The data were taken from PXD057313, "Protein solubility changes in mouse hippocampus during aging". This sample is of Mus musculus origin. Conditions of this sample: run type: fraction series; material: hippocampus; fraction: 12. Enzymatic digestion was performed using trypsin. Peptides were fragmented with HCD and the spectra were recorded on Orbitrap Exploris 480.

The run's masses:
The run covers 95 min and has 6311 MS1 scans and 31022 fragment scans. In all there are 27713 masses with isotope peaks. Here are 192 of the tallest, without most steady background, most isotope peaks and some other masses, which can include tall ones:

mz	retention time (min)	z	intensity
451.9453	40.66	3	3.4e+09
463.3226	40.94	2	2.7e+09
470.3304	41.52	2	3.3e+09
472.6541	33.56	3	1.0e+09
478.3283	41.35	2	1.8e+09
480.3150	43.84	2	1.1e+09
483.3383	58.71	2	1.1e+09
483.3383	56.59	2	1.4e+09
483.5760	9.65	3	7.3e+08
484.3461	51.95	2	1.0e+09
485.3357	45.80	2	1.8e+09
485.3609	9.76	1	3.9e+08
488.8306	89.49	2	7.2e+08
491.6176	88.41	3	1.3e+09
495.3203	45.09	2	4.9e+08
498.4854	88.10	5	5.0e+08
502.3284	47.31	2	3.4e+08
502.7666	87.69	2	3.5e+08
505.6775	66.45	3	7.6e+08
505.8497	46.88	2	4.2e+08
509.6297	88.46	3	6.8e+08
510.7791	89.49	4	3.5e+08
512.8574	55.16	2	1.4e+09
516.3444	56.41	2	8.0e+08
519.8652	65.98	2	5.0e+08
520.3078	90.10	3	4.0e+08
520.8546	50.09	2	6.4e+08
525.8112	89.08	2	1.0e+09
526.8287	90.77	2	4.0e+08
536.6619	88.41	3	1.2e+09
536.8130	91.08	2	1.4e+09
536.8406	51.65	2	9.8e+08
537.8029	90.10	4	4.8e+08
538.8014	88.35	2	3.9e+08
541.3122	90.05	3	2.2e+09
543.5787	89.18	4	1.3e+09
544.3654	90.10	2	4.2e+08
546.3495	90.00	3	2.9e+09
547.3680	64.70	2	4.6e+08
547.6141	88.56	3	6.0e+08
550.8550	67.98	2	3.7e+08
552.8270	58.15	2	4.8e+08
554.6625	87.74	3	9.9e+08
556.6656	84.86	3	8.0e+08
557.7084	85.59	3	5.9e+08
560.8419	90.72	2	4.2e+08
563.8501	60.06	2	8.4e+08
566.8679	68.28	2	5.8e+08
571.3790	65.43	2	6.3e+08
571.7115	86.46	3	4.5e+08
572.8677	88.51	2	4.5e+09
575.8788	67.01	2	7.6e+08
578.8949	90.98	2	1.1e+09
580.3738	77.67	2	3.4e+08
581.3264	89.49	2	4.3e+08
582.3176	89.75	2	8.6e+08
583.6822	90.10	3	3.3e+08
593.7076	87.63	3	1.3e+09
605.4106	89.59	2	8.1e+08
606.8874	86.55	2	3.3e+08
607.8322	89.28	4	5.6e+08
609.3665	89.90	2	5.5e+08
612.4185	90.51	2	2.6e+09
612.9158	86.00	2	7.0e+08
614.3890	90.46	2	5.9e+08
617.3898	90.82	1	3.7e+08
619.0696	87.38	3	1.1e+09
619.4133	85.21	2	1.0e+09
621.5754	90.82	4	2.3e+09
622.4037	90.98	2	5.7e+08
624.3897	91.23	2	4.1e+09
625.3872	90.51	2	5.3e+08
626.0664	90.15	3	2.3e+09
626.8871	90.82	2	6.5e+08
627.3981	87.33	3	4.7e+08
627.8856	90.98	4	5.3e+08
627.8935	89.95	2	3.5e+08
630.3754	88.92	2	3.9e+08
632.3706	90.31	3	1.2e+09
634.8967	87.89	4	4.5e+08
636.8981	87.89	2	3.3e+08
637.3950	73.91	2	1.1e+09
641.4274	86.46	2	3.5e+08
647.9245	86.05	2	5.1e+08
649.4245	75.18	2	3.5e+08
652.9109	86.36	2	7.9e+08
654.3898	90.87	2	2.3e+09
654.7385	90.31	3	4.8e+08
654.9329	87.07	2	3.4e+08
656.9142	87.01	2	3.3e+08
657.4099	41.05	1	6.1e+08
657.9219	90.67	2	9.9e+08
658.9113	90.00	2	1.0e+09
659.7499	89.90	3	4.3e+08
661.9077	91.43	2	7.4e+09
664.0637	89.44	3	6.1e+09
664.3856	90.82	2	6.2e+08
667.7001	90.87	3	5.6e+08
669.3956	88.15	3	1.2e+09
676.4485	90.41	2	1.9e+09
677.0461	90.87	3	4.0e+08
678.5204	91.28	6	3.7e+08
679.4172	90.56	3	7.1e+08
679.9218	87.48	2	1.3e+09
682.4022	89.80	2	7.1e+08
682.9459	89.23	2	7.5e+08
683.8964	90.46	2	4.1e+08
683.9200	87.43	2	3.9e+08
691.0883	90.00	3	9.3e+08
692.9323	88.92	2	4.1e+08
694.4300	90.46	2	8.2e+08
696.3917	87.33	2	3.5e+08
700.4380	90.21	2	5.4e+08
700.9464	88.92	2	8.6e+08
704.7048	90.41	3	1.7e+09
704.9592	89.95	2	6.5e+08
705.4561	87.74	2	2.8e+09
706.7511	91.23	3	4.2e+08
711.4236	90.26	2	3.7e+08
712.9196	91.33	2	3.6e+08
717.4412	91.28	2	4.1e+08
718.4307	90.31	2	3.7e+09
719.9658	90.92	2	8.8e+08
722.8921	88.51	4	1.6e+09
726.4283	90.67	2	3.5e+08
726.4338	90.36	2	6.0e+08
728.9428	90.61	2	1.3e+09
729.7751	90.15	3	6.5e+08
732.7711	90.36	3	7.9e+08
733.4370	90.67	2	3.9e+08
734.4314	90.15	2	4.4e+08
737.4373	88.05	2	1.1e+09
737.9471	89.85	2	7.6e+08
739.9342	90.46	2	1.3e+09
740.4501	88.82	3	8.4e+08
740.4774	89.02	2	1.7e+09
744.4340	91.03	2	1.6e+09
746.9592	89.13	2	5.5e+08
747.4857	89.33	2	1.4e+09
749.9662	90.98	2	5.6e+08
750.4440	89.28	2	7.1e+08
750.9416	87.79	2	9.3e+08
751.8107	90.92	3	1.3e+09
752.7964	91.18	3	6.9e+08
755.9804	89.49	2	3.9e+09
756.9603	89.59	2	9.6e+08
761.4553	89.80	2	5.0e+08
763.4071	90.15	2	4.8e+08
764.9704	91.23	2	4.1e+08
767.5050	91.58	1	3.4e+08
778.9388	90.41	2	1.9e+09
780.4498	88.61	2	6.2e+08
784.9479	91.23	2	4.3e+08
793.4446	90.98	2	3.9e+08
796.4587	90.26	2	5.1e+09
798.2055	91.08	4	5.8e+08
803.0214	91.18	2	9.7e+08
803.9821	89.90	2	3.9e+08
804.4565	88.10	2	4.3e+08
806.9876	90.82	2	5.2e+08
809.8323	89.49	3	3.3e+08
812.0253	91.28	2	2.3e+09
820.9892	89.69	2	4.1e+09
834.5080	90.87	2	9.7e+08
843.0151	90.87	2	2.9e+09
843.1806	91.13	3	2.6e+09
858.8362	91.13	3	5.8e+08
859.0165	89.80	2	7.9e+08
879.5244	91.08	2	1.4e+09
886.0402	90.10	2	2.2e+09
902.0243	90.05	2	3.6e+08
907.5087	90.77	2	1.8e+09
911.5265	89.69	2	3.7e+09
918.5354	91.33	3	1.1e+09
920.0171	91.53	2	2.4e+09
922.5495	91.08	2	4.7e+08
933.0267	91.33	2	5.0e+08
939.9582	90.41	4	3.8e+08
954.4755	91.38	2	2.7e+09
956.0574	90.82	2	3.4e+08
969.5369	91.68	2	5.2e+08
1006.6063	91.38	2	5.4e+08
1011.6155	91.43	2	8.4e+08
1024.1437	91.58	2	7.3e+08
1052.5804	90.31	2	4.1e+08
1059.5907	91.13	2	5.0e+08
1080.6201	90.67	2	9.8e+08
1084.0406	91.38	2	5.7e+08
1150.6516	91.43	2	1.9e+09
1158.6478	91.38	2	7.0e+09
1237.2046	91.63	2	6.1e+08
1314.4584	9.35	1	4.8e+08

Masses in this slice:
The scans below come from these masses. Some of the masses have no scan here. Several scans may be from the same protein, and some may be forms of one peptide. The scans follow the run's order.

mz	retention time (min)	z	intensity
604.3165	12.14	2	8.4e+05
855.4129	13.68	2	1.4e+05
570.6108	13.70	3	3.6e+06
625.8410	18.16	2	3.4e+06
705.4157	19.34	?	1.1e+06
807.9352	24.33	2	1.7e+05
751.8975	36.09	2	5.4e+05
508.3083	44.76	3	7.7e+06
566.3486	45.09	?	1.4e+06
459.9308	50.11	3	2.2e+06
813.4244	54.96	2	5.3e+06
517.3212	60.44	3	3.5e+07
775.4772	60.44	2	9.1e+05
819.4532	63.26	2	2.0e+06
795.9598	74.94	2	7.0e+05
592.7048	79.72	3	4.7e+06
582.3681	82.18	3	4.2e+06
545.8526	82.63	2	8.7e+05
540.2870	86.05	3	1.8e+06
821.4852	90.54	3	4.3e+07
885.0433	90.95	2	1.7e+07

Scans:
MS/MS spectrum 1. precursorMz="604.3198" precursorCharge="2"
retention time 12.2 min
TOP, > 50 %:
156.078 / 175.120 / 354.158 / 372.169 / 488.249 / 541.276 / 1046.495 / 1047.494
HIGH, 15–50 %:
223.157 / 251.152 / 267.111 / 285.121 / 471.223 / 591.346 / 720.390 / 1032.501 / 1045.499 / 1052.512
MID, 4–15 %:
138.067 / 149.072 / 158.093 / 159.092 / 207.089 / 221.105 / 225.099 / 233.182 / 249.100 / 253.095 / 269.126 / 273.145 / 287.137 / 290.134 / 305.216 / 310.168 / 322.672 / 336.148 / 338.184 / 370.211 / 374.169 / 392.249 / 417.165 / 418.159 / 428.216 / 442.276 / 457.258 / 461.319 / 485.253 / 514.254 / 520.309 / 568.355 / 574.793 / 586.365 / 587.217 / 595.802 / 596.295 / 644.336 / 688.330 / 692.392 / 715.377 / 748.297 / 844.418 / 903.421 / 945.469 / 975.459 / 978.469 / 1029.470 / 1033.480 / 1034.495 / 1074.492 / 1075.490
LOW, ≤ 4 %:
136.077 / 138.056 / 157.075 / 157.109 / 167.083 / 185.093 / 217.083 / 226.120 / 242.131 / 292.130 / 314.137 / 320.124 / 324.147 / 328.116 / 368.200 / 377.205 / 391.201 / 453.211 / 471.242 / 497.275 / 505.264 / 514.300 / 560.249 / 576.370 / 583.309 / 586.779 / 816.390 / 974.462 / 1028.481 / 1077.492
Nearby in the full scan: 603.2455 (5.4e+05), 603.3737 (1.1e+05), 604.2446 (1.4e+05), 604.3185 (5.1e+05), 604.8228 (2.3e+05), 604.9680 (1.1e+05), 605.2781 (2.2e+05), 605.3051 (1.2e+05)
Top hit: (tmtpro)-SQAEPSER (0.98)
Explained peaks: 175.120 [y1 +R], 488.249 [y4 +PSE], 688.330 [y6 +AE], 816.390 [y7 +Q], 392.249 [b1 +(tmtpro)-S], 520.309 [b2 +Q], 591.346 [b3 +A], 720.390 [b4 +E], 157.109 [y1-H2O], 158.093 [y1-NH3], 287.137 [y2-NH3], 374.169 [y3-NH3], 471.223 [y4-NH3], 692.392 [a4], 595.802 [precursor-NH3^2+], 314.137 [internal EPS], 305.216 [whole tag]

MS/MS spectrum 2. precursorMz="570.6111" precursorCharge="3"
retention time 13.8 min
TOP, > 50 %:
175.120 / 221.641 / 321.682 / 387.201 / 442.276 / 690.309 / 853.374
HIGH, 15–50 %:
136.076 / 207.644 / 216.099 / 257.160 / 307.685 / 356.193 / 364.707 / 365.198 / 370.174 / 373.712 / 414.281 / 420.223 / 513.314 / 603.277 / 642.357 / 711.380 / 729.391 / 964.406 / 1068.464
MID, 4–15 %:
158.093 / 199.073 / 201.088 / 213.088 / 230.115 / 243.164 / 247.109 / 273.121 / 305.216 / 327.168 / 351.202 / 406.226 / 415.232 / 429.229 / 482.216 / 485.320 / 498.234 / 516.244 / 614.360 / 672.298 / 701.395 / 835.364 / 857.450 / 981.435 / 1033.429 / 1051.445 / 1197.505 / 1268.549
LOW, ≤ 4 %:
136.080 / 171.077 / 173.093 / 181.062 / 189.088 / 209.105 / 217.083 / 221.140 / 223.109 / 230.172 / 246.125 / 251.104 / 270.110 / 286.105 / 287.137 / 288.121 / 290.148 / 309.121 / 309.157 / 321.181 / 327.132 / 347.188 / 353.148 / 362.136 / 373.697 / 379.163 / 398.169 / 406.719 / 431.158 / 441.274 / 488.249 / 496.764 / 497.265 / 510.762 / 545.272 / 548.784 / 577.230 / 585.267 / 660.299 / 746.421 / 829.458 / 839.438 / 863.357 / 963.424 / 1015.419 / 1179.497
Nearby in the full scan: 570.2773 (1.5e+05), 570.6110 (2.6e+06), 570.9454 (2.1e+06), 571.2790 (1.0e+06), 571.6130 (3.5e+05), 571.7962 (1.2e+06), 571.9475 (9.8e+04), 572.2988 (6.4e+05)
Top hit: (tmtpro)-HAESQYSSEPDR (0.99)
Explained peaks: 175.120 [y1 +R], 290.148 [y2 +D], 387.201 [y3 +P], 516.244 [y4 +E], 603.277 [y5 +S], 690.309 [y6 +S], 853.374 [y7 +Y], 981.435 [y8 +Q], 1068.464 [y9 +S], 1197.505 [y10 +E], 1268.549 [y11 +A], 442.276 [b1 +(tmtpro)-H], 221.641 [b1^2+], 513.314 [b2 +A], 257.160 [b2^2+], 642.357 [b3 +E], 321.682 [b3^2+], 729.391 [b4 +S], 365.198 [b4^2+], 857.450 [b5 +Q], 429.229 [b5^2+], 510.762 [b6^2+ +Y], 158.093 [y1-NH3], 273.121 [y2-NH3], 370.174 [y3-NH3], 498.234 [y4-H2O], 585.267 [y5-H2O], 672.298 [y6-H2O], 835.364 [y7-H2O], 963.424 [y8-H2O], 964.406 [y8-NH3], 482.216 [y8-H2O^2+], 1051.445 [y9-NH3], 1179.497 [y10-H2O], 711.380 [b4-H2O], 356.193 [b4-H2O^2+], 839.438 [b5-H2O], 420.223 [b5-H2O^2+], 545.272 [b7-H2O^2+], 414.281 [a1], 485.320 [a2], 614.360 [a3], 701.395 [a4], 829.458 [a5], 173.093 [internal AE-CO], 189.088 [internal ES-CO], 199.073 [internal ES-H2O], 201.088 [internal AE], 213.088 [internal PD], 216.099 [internal SQ], 217.083 [internal ES], 223.109 [internal YS-CO], 251.104 [internal YS], 270.110 [internal AES-H2O], 288.121 [internal AES], 379.163 [internal SQY], 136.076 [imm. Y], 305.216 [whole tag]

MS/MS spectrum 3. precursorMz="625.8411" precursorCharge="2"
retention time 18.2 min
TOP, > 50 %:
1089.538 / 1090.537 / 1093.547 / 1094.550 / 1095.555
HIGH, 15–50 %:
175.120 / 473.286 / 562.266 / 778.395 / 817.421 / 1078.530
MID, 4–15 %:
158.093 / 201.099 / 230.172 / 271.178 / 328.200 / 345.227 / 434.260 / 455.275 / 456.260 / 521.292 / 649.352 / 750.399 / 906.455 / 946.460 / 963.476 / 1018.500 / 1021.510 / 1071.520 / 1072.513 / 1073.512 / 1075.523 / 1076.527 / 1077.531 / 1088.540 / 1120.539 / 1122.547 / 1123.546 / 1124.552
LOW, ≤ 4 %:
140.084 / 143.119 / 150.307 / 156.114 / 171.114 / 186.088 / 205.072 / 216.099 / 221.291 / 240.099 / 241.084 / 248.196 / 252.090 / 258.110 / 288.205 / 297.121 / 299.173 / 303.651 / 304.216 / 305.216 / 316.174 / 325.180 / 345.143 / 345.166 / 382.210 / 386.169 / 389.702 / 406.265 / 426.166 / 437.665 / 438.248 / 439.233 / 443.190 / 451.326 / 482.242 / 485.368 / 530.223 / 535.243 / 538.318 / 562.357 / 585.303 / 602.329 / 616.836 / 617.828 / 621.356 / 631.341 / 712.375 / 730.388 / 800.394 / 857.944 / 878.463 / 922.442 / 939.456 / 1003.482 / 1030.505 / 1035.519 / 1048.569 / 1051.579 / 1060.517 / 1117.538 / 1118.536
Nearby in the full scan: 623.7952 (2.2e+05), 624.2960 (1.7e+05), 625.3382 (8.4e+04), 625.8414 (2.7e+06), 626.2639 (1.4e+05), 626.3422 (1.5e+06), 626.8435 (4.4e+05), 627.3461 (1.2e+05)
Top hit: (tmtpro)-ESQEQGLR (0.99)
Explained peaks: 175.120 [y1 +R], 288.205 [y2 +L], 345.227 [y3 +G], 473.286 [y4 +Q], 602.329 [y5 +E], 730.388 [y6 +Q], 817.421 [y7 +S], 434.260 [b1 +(tmtpro)-E], 521.292 [b2 +S], 649.352 [b3 +Q], 778.395 [b4 +E], 906.455 [b5 +Q], 963.476 [b6 +G], 158.093 [y1-NH3], 271.178 [y2-NH3], 328.200 [y3-NH3], 455.275 [y4-H2O], 456.260 [y4-NH3], 585.303 [y5-NH3], 712.375 [y6-H2O], 800.394 [y7-NH3], 631.341 [b3-H2O], 406.265 [a1], 621.356 [a3], 750.399 [a4], 878.463 [a5], 616.836 [precursor-H2O^2+], 299.173 [internal QGL], 345.143 [internal SQE], 386.169 [internal QEQ], 443.190 [internal QEQG], 305.216 [whole tag]

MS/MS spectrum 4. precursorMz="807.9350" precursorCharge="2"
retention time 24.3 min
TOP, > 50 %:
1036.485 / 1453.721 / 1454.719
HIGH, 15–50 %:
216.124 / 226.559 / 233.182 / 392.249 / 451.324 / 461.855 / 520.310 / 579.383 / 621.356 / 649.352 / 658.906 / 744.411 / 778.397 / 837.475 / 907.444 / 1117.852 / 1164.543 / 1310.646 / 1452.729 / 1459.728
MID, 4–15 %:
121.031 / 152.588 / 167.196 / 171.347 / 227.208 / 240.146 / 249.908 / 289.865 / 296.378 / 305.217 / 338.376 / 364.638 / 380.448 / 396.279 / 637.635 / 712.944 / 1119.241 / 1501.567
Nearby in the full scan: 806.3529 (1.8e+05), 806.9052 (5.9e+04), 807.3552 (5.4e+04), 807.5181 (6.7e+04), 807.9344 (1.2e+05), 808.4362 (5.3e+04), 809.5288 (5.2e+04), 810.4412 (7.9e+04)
Top hit: (tmtpro)-SQEEEEQK(tmtpro) (0.99)
Explained peaks: 451.324 [y1 +K(tmtpro)], 579.383 [y2 +Q], 837.475 [y4 +EE], 392.249 [b1 +(tmtpro)-S], 520.310 [b2 +Q], 649.352 [b3 +E], 778.397 [b4 +E], 907.444 [b5 +E], 1036.485 [b6 +E], 1164.543 [b7 +Q], 621.356 [a3], 305.217 [whole tag]

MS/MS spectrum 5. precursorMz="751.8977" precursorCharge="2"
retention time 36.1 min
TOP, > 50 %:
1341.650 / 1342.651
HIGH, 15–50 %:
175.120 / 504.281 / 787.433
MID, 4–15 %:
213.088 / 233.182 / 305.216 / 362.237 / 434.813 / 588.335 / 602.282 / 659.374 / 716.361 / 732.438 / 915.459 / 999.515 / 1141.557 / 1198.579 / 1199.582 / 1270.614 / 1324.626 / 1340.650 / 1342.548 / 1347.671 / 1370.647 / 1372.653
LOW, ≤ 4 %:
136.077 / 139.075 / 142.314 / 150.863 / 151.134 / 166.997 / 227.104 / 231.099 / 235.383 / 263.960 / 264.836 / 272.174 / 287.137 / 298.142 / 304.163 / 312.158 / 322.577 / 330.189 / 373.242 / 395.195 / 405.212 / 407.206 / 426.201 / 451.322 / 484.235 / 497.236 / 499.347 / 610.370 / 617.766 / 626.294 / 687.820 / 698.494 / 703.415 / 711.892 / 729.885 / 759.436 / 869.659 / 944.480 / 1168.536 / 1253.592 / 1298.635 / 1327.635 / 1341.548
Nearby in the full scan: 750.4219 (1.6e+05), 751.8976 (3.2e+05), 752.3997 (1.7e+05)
Top hit: (tmtpro)-GPEAQPDVTER (0.99)
Explained peaks: 175.120 [y1 +R], 304.163 [y2 +E], 405.212 [y3 +T], 504.281 [y4 +V], 716.361 [y6 +PD], 915.459 [y8 +AQ], 1141.557 [y10 +PE], 362.237 [b1 +(tmtpro)-G], 588.335 [b3 +PE], 659.374 [b4 +A], 787.433 [b5 +Q], 999.515 [b7 +PD], 287.137 [y2-NH3], 602.282 [y5-NH3], 759.436 [a5], 298.142 [internal PEA], 312.158 [internal PDV], 426.201 [internal PEAQ], 305.216 [whole tag]

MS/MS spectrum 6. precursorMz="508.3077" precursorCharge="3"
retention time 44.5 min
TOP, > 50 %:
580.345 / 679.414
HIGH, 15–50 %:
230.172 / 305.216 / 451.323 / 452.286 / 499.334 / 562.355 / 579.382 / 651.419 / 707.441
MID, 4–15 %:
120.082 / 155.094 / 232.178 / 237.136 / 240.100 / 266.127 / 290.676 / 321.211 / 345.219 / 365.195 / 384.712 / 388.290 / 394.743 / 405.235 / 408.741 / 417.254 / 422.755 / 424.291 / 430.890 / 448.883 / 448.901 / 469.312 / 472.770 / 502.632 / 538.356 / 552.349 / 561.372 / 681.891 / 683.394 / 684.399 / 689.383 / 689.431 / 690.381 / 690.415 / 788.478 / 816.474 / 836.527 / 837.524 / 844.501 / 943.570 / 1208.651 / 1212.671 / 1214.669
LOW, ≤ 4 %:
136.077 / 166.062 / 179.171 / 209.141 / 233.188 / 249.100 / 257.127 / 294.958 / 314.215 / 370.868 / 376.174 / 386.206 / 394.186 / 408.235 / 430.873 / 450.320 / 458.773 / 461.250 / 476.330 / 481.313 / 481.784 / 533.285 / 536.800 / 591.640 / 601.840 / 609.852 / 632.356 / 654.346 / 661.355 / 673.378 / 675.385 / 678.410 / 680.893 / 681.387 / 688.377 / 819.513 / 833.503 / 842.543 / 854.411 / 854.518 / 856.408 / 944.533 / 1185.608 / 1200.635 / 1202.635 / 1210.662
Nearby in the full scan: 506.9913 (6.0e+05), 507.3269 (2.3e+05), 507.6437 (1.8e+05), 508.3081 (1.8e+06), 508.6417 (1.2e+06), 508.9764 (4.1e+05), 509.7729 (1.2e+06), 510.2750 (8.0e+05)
Top hit: (tmtpro)-FQVHQQK(tmtpro) (0.99)
Explained peaks: 451.323 [y1 +K(tmtpro)], 579.382 [y2 +Q], 707.441 [y3 +Q], 844.501 [y4 +H], 422.755 [y4^2+], 943.570 [y5 +V], 452.286 [b1 +(tmtpro)-F], 580.345 [b2 +Q], 679.414 [b3 +V], 816.474 [b4 +H], 408.741 [b4^2+], 944.533 [b5 +Q], 472.770 [b5^2+], 536.800 [b6^2+ +Q], 561.372 [y2-H2O], 562.355 [y2-NH3], 689.431 [y3-H2O], 690.415 [y3-NH3], 424.291 [a1], 552.349 [a2], 651.419 [a3], 788.478 [a4], 502.632 [precursor-NH3^3+], 209.141 [internal VH-CO], 237.136 [internal VH], 257.127 [internal QQ], 266.127 [internal HQ], 365.195 [internal QVH], 394.186 [internal HQQ], 120.082 [imm. F], 305.216 [whole tag]

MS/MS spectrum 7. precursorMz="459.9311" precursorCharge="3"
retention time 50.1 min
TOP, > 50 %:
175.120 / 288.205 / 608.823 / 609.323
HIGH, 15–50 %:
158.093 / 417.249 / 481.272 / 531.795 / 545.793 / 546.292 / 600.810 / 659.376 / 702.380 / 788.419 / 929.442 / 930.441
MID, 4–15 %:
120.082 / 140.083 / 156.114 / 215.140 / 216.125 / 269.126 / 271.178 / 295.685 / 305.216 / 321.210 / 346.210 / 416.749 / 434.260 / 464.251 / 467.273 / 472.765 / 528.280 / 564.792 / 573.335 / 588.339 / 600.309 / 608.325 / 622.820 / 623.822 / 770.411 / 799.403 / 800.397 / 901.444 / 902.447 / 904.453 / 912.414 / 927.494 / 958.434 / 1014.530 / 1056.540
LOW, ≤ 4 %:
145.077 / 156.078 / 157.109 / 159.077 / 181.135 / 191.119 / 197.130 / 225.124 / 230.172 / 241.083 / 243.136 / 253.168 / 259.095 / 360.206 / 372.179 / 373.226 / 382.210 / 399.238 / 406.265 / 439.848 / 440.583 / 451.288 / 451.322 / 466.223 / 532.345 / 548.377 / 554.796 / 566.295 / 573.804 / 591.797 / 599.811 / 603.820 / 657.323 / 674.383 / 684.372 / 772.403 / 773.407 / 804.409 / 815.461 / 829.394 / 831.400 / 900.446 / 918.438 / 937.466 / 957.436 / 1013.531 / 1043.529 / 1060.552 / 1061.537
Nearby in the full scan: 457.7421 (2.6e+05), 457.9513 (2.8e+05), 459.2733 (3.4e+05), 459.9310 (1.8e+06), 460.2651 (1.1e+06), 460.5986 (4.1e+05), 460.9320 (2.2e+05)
Top hit: (tmtpro)-ERELEEIR (0.90); alternatively (tmtpro)-ERELEELR (0.10)
These differ only by I and L, which have the same mass.
Explained peaks, assuming the first: 175.120 [y1 +R], 288.205 [y2 +I], 417.249 [y3 +E], 546.292 [y4 +E], 659.376 [y5 +L], 788.419 [y6 +E], 472.765 [y7^2+ +R], 434.260 [b1 +(tmtpro)-E], 295.685 [b2^2+ +R], 360.206 [b3^2+ +E], 416.749 [b4^2+ +L], 481.272 [b5^2+ +E], 545.793 [b6^2+ +E], 157.109 [y1-H2O], 158.093 [y1-NH3], 271.178 [y2-NH3], 399.238 [y3-H2O], 528.280 [y4-H2O], 770.411 [y6-H2O], 927.494 [y7-NH3], 464.251 [y7-NH3^2+], 573.335 [b2-NH3], 702.380 [b3-NH3], 815.461 [b4-NH3], 406.265 [a1], 215.140 [internal EL-CO], 225.124 [internal EL-H2O], 241.083 [internal EE-H2O], 243.136 [internal EL], 259.095 [internal EE], 372.179 [internal ELE], 305.216 [whole tag]

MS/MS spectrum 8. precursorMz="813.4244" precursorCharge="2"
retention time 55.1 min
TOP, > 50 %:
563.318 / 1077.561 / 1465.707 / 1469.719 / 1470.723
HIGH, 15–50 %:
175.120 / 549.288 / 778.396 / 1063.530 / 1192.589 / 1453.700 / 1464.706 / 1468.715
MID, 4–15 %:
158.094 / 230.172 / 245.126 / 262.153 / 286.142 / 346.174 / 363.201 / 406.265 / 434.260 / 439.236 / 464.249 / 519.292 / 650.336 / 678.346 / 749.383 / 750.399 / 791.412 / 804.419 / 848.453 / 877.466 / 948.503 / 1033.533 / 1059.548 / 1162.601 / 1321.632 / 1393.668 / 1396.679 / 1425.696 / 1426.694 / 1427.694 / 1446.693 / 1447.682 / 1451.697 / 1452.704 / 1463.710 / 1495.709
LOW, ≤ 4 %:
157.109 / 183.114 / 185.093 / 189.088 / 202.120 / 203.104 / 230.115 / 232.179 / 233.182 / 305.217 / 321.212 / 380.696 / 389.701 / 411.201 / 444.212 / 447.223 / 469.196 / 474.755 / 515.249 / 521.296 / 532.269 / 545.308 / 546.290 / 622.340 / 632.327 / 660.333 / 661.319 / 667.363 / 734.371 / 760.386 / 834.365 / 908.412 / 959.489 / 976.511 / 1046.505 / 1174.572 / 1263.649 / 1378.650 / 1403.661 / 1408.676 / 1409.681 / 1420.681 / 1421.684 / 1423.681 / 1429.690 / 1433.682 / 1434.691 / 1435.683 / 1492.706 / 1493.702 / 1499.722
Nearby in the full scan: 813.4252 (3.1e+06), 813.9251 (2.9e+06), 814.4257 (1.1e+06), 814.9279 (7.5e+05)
Top hit: (tmtpro)-EDTQVADVTTSR (0.99)
Explained peaks: 175.120 [y1 +R], 262.153 [y2 +S], 363.201 [y3 +T], 464.249 [y4 +T], 563.318 [y5 +V], 678.346 [y6 +D], 749.383 [y7 +A], 848.453 [y8 +V], 976.511 [y9 +Q], 1077.561 [y10 +T], 1192.589 [y11 +D], 434.260 [b1 +(tmtpro)-E], 549.288 [b2 +D], 650.336 [b3 +T], 778.396 [b4 +Q], 877.466 [b5 +V], 948.503 [b6 +A], 1063.530 [b7 +D], 1162.601 [b8 +V], 1263.649 [b9 +T], 157.109 [y1-H2O], 158.094 [y1-NH3], 245.126 [y2-NH3], 346.174 [y3-NH3], 447.223 [y4-NH3], 545.308 [y5-H2O], 546.290 [y5-NH3], 660.333 [y6-H2O], 661.319 [y6-NH3], 959.489 [y9-NH3], 1059.548 [y10-H2O], 1174.572 [y11-H2O], 632.327 [b3-H2O], 760.386 [b4-H2O], 1046.505 [b7-NH3], 1434.691 [b11-NH3], 406.265 [a1], 521.296 [a2], 622.340 [a3], 750.399 [a4], 804.419 [precursor-H2O^2+], 185.093 [internal TT-H2O], 189.088 [internal TS], 202.120 [internal TQ-CO], 203.104 [internal TT], 230.115 [internal TQ], 286.142 [internal VAD], 444.212 [internal DTQV], 305.217 [whole tag], 1435.683 [b11-NH3 iso1]

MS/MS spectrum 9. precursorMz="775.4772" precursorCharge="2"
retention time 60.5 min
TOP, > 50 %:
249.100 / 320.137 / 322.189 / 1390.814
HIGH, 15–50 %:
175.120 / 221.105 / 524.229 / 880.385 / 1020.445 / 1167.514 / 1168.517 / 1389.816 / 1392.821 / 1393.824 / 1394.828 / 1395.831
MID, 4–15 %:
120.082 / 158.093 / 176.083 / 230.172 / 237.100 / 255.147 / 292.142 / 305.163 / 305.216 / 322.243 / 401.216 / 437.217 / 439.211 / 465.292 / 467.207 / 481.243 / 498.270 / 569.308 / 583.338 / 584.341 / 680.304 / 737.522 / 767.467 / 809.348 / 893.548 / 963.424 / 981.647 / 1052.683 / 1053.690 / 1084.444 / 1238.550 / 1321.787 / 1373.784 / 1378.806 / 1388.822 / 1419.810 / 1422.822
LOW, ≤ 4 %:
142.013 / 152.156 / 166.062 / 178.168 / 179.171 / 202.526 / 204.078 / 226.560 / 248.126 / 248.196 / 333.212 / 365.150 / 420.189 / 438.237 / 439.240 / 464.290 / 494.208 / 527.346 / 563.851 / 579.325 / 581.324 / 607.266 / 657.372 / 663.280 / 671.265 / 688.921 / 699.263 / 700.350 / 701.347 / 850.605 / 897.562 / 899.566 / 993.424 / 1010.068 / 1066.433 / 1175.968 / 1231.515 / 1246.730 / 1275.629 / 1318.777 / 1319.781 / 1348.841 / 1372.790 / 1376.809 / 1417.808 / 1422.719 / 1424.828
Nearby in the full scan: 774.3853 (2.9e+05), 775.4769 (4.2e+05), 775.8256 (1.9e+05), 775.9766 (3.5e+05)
Top hit: (tmtpro)-K(tmtpro)IMAPPER (0.90)
Explained peaks: 175.120 [y1 +R], 401.216 [y3 +PE], 498.270 [y4 +P], 569.308 [y5 +A], 700.350 [y6 +M], 737.522 [b1 +(tmtpro)-K(tmtpro)], 850.605 [b2 +I], 981.647 [b3 +M], 1052.683 [b4 +A], 158.093 [y1-NH3], 481.243 [y4-NH3], 305.216 [whole tag]

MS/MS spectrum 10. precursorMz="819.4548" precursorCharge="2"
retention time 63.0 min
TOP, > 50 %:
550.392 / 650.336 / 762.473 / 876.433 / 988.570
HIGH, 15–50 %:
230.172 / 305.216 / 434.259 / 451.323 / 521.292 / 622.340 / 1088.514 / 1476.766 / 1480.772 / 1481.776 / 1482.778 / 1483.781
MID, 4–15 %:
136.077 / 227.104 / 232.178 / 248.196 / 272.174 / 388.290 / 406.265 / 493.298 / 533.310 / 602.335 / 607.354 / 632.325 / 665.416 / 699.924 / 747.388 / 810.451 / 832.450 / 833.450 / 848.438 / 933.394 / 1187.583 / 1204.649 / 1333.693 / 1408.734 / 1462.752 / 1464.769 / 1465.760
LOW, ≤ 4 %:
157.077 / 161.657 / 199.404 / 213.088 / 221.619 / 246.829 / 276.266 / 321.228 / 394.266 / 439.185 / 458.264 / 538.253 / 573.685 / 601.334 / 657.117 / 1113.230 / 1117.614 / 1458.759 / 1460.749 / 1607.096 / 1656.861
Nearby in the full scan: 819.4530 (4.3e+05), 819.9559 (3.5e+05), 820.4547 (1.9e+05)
Top hit: (tmtpro)-ESEPEPDVK(tmtpro) (0.99)
Explained peaks: 451.323 [y1 +K(tmtpro)], 550.392 [y2 +V], 665.416 [y3 +D], 762.473 [y4 +P], 988.570 [y6 +PE], 1117.614 [y7 +E], 1204.649 [y8 +S], 434.259 [b1 +(tmtpro)-E], 521.292 [b2 +S], 650.336 [b3 +E], 747.388 [b4 +P], 876.433 [b5 +E], 1088.514 [b7 +PD], 1187.583 [b8 +V], 632.325 [b3-H2O], 406.265 [a1], 493.298 [a2], 622.340 [a3], 848.438 [a5], 810.451 [precursor-H2O^2+], 213.088 [internal PD], 227.104 [internal EP], 439.185 [internal PEPD], 538.253 [internal PEPDV], 305.216 [whole tag]

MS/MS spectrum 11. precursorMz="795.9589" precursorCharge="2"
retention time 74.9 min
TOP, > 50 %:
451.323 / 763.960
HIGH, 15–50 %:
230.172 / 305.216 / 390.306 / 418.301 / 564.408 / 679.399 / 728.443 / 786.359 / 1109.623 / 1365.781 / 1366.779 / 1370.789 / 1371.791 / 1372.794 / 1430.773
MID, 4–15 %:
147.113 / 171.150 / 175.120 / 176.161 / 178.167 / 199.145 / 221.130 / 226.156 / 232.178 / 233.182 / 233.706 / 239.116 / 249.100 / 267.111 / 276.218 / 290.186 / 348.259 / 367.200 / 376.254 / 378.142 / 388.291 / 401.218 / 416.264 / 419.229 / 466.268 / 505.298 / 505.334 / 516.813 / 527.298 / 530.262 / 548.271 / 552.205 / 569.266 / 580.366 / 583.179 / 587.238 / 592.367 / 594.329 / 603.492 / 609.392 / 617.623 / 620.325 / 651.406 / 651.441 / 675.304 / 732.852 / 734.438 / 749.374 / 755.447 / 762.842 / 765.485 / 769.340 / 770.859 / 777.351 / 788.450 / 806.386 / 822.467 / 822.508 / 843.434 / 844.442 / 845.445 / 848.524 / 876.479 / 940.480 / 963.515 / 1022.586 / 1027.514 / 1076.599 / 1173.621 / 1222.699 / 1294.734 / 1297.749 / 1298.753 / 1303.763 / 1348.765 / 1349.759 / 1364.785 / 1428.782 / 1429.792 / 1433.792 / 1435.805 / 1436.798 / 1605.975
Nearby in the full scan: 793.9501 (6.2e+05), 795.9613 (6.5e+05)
Top hit: (tmtpro)-LSSSM(ox)NSIK(tmtpro) (0.99)
Explained peaks: 451.323 [y1 +K(tmtpro)], 564.408 [y2 +I], 651.441 [y3 +S], 765.485 [y4 +N], 1173.621 [y8], 418.301 [b1 +(tmtpro)-L], 505.334 [b2 +S], 592.367 [b3 +S], 679.399 [b4 +S], 940.480 [b6 +M(ox)N], 1027.514 [b7 +S], 848.524 [y5-CH4SO], 1022.586 [y7-CH4SO], 1109.623 [y8-CH4SO], 876.479 [b6-CH4SO], 963.515 [b7-CH4SO], 1076.599 [b8-CH4SO], 390.306 [a1], 651.406 [a4], 763.960 [precursor-CH4SO^2+], 305.216 [whole tag]

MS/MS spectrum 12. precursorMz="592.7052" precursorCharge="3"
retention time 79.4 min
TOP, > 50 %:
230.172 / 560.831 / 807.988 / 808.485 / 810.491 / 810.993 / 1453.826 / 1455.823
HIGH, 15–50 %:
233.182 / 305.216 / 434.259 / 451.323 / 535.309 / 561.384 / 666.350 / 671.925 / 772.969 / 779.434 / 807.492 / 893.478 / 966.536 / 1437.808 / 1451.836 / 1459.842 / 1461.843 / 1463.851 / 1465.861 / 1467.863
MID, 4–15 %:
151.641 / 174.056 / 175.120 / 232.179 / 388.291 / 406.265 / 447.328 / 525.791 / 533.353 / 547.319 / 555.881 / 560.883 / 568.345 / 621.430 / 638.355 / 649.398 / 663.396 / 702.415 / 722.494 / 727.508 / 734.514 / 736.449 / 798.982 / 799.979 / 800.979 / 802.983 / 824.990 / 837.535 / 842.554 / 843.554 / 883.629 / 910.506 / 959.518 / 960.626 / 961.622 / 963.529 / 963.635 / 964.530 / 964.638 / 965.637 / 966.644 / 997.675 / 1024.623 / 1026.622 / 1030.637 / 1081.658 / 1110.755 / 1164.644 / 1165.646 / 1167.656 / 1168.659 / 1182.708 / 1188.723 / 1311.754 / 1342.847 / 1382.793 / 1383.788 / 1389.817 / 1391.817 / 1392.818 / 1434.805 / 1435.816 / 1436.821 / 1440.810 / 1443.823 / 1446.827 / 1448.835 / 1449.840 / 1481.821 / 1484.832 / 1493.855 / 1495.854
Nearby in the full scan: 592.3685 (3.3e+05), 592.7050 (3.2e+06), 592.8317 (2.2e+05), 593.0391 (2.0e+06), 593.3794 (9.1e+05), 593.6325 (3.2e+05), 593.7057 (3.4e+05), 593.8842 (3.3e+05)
Top hit: (tmtpro)-ETMLNK(tmtpro)K(tmtpro) (0.90)
Explained peaks: 451.323 [y1 +K(tmtpro)], 883.629 [y2 +K(tmtpro)], 997.675 [y3 +N], 1110.755 [y4 +L], 555.881 [y4^2+], 1342.847 [y6 +TM], 671.925 [y6^2+], 434.259 [b1 +(tmtpro)-E], 535.309 [b2 +T], 666.350 [b3 +M], 779.434 [b4 +L], 893.478 [b5 +N], 663.396 [b6^2+ +K(tmtpro)], 406.265 [a1], 638.355 [a3], 305.216 [whole tag]

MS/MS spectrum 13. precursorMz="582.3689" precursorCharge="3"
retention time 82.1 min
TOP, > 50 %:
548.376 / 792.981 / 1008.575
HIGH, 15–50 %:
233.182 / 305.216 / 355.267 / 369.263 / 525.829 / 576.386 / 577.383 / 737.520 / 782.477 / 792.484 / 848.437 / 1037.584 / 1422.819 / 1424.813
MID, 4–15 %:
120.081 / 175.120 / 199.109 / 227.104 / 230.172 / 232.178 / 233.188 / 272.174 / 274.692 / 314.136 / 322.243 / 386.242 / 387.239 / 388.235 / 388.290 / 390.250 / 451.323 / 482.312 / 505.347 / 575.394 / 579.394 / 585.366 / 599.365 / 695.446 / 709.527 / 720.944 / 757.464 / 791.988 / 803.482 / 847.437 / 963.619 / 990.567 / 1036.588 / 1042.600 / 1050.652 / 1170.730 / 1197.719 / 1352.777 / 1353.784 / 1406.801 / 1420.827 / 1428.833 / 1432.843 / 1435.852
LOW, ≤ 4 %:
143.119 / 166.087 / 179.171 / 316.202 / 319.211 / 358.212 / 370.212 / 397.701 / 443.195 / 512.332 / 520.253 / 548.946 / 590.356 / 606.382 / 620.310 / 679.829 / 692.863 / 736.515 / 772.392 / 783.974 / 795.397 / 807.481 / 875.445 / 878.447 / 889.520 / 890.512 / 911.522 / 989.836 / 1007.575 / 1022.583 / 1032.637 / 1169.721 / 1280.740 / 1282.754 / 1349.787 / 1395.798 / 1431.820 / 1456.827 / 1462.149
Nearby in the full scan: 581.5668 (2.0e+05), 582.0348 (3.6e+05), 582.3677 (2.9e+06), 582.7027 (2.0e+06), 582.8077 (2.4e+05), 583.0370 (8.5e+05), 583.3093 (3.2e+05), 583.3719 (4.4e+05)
Top hit: (tmtpro)-K(tmtpro)PESFPK(tmtpro) (0.99)
Explained peaks: 451.323 [y1 +K(tmtpro)], 548.376 [y2 +P], 274.692 [y2^2+], 695.446 [y3 +F], 782.477 [y4 +S], 911.522 [y5 +E], 1008.575 [y6 +P], 737.520 [b1 +(tmtpro)-K(tmtpro)], 369.263 [b1^2+], 963.619 [b3 +PE], 482.312 [b3^2+], 1050.652 [b4 +S], 525.829 [b4^2+], 1197.719 [b5 +F], 599.365 [b5^2+], 990.567 [y6-H2O], 1032.637 [b4-H2O], 590.356 [b5-H2O^2+], 709.527 [a1], 1169.721 [a5], 314.136 [internal PES], 120.081 [imm. F], 305.216 [whole tag]

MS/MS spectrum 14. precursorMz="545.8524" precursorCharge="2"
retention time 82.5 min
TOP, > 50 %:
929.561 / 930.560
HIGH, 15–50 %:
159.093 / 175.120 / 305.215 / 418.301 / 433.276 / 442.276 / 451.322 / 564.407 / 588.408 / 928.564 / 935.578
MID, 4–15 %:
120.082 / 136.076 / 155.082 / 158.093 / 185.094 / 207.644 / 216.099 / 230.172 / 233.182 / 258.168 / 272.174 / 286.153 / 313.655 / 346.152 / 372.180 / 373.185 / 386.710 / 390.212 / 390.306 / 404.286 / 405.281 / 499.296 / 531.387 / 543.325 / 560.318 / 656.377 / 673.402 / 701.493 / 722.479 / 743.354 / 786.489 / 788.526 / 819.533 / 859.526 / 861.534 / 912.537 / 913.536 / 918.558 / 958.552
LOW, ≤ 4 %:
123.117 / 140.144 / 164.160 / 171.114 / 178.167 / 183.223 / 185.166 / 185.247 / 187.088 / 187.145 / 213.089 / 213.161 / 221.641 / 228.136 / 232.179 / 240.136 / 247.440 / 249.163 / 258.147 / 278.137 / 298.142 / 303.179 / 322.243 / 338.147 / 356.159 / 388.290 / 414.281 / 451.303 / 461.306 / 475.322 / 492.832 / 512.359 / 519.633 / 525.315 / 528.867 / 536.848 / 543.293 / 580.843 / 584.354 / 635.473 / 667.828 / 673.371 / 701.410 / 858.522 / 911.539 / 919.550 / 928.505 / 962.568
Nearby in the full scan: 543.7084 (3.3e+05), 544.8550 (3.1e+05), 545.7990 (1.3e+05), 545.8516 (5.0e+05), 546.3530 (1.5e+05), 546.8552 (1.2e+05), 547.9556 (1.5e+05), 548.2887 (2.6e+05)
Top hit: (tmtpro)-LIGISQR (0.45); alternatively (tmtpro)-LLGLSQR (0.45)
These differ only by I and L, which have the same mass.
Explained peaks, assuming the first: 175.120 [y1 +R], 303.179 [y2 +Q], 390.212 [y3 +S], 560.318 [y5 +GI], 673.402 [y6 +I], 418.301 [b1 +(tmtpro)-L], 531.387 [b2 +I], 588.408 [b3 +G], 701.493 [b4 +I], 788.526 [b5 +S], 158.093 [y1-NH3], 286.153 [y2-NH3], 373.185 [y3-NH3], 543.293 [y5-NH3], 656.377 [y6-NH3], 390.306 [a1], 536.848 [precursor-H2O^2+], 240.136 [internal GIS-H2O], 258.147 [internal GIS], 305.215 [whole tag]

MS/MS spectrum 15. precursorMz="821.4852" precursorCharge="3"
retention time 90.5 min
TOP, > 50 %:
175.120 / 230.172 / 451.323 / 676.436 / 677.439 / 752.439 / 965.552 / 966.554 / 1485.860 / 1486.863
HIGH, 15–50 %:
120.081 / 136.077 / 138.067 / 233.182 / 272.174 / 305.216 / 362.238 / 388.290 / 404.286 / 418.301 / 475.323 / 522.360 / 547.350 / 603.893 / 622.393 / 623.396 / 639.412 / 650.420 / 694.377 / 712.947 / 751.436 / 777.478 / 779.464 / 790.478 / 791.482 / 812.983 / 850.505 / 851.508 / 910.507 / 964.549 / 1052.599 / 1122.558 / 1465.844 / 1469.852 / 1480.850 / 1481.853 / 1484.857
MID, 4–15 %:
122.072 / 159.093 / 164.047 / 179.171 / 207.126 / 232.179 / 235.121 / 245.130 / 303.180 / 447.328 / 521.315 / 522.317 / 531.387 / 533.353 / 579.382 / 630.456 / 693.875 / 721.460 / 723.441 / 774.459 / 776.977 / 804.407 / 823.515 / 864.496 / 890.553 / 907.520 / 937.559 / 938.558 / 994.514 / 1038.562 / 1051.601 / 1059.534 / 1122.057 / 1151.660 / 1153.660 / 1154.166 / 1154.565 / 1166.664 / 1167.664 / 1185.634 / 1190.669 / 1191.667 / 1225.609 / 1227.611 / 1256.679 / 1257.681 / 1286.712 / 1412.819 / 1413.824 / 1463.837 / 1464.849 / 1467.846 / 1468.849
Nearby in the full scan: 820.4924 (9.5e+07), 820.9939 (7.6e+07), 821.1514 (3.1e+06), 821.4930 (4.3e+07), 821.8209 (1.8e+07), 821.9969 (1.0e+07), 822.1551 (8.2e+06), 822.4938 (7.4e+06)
Top hit: (tmtpro)-VK(tmtpro)EQLAFQMEQAK(tmtpro) (0.99)
Explained peaks: 451.323 [y1 +K(tmtpro)], 522.360 [y2 +A], 650.420 [y3 +Q], 779.464 [y4 +E], 910.507 [y5 +M], 1038.562 [y6 +Q], 1185.634 [y7 +F], 1256.679 [y8 +A], 404.286 [b1 +(tmtpro)-V], 547.350 [b4^2+ +K(tmtpro)EQ], 603.893 [b5^2+ +L], 639.412 [b6^2+ +A], 712.947 [b7^2+ +F], 776.977 [b8^2+ +Q], 120.081 [imm. F], 305.216 [whole tag], 777.478 [b8^2+ iso1], 1257.681 [y8 iso1]

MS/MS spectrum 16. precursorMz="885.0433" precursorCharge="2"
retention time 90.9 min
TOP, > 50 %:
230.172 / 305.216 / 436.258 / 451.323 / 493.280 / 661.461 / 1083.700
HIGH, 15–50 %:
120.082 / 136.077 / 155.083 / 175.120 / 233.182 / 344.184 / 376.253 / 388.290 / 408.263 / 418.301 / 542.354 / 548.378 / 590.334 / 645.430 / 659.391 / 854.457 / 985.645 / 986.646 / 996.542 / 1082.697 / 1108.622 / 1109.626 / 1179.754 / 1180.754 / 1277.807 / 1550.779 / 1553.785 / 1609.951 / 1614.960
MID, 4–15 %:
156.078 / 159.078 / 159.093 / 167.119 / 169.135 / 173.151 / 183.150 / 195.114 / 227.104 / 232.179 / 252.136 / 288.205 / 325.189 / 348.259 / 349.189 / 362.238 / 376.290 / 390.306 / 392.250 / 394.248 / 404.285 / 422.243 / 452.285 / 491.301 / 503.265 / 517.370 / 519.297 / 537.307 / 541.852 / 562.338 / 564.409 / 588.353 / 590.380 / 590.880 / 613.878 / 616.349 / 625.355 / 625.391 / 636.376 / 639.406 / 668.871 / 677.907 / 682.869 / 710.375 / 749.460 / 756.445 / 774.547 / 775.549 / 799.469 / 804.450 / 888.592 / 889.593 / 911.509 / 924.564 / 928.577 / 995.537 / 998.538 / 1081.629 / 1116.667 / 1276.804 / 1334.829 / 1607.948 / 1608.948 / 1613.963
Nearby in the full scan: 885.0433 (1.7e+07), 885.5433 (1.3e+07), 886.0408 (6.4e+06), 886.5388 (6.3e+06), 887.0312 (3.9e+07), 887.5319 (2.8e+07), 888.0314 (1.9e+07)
Top hit: (tmtpro)-MGPPPPGGLPIK(tmtpro) (0.99)
Explained peaks: 451.323 [y1 +K(tmtpro)], 564.409 [y2 +I], 661.461 [y3 +P], 774.547 [y4 +L], 888.592 [y6 +GG], 985.645 [y7 +P], 1082.697 [y8 +P], 541.852 [y8^2+], 1179.754 [y9 +P], 590.380 [y9^2+], 1276.804 [y10 +P], 436.258 [b1 +(tmtpro)-M], 493.280 [b2 +G], 590.334 [b3 +P], 995.537 [b8], 1108.622 [b9 +L], 408.263 [a1], 562.338 [a3], 252.136 [internal GPP], 325.189 [internal PGGL], 349.189 [internal GPPP], 422.243 [internal PPGGL], 503.265 [internal PPPPGG], 519.297 [internal PPPGGL], 305.216 [whole tag], 986.646 [y7 iso1]

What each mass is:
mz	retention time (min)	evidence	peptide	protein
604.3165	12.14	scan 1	(tmtpro)-SQAEPSER	Sart1
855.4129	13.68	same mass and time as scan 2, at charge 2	(tmtpro)-HAESQYSSEPDR	Rims1 (or a close relative)
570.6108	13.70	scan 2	(tmtpro)-HAESQYSSEPDR	Rims1 (or a close relative)
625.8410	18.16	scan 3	(tmtpro)-ESQEQGLR	Hip1r
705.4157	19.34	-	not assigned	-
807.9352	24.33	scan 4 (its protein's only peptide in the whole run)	(tmtpro)-SQEEEEQK(tmtpro)	Chd2 (rests on one peptide)
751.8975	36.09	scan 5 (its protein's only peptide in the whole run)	(tmtpro)-GPEAQPDVTER	Pcnt (rests on one peptide)
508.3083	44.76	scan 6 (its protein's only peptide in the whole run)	(tmtpro)-FQVHQQK(tmtpro)	Preb (rests on one peptide)
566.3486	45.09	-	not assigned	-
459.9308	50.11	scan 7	(tmtpro)-ERELEEIR	Sart1 (or a close relative)
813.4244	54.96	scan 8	(tmtpro)-EDTQVADVTTSR	Fasn
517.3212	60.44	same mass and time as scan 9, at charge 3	(tmtpro)-K(tmtpro)IMAPPER	Cracdl
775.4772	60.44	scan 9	(tmtpro)-K(tmtpro)IMAPPER	Cracdl
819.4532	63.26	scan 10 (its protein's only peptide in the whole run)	(tmtpro)-ESEPEPDVK(tmtpro)	Akap10 (rests on one peptide)
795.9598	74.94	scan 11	(tmtpro)-LSSSM(ox)NSIK(tmtpro)	Erc1
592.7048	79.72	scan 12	(tmtpro)-ETMLNK(tmtpro)K(tmtpro)	Erc1
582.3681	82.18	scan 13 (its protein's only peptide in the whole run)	(tmtpro)-K(tmtpro)PESFPK(tmtpro)	Neurod6 (rests on one peptide)
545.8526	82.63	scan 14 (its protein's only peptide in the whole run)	(tmtpro)-LIGISQR (I or L uncertain)	Cdc123 (rests on one peptide)
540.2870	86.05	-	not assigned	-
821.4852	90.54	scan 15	(tmtpro)-VK(tmtpro)EQLAFQMEQAK(tmtpro)	Hip1r
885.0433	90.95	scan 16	(tmtpro)-MGPPPPGGLPIK(tmtpro)	Cracdl

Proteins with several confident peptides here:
- Scans 1 and 7: 2 peptides of U4/U6.U5 tri-snRNP-associated protein 1 (Sart1, Q9Z315). These scans cover residues 84-91 and 362-369 of its 806 residues. 1 of the peptides could also come from a close relative.
- Scans 3 and 15: 2 peptides of Huntingtin-interacting protein 1-related protein (Hip1r, Q9JKY5). These scans cover residues 488-500 and 606-613 of its 1068 residues.
- Scans 9 and 16: 2 peptides of Capping protein inhibiting regulator of actin like (Cracdl, E9Q3M9). These scans cover residues 134-145 and 518-525 of its 1175 residues.
- Scans 11 and 12: 2 peptides of ELKS/Rab6-interacting/CAST family member 1 (Erc1, Q99MI1). These scans cover residues 179-187 and 535-541 of its 1120 residues.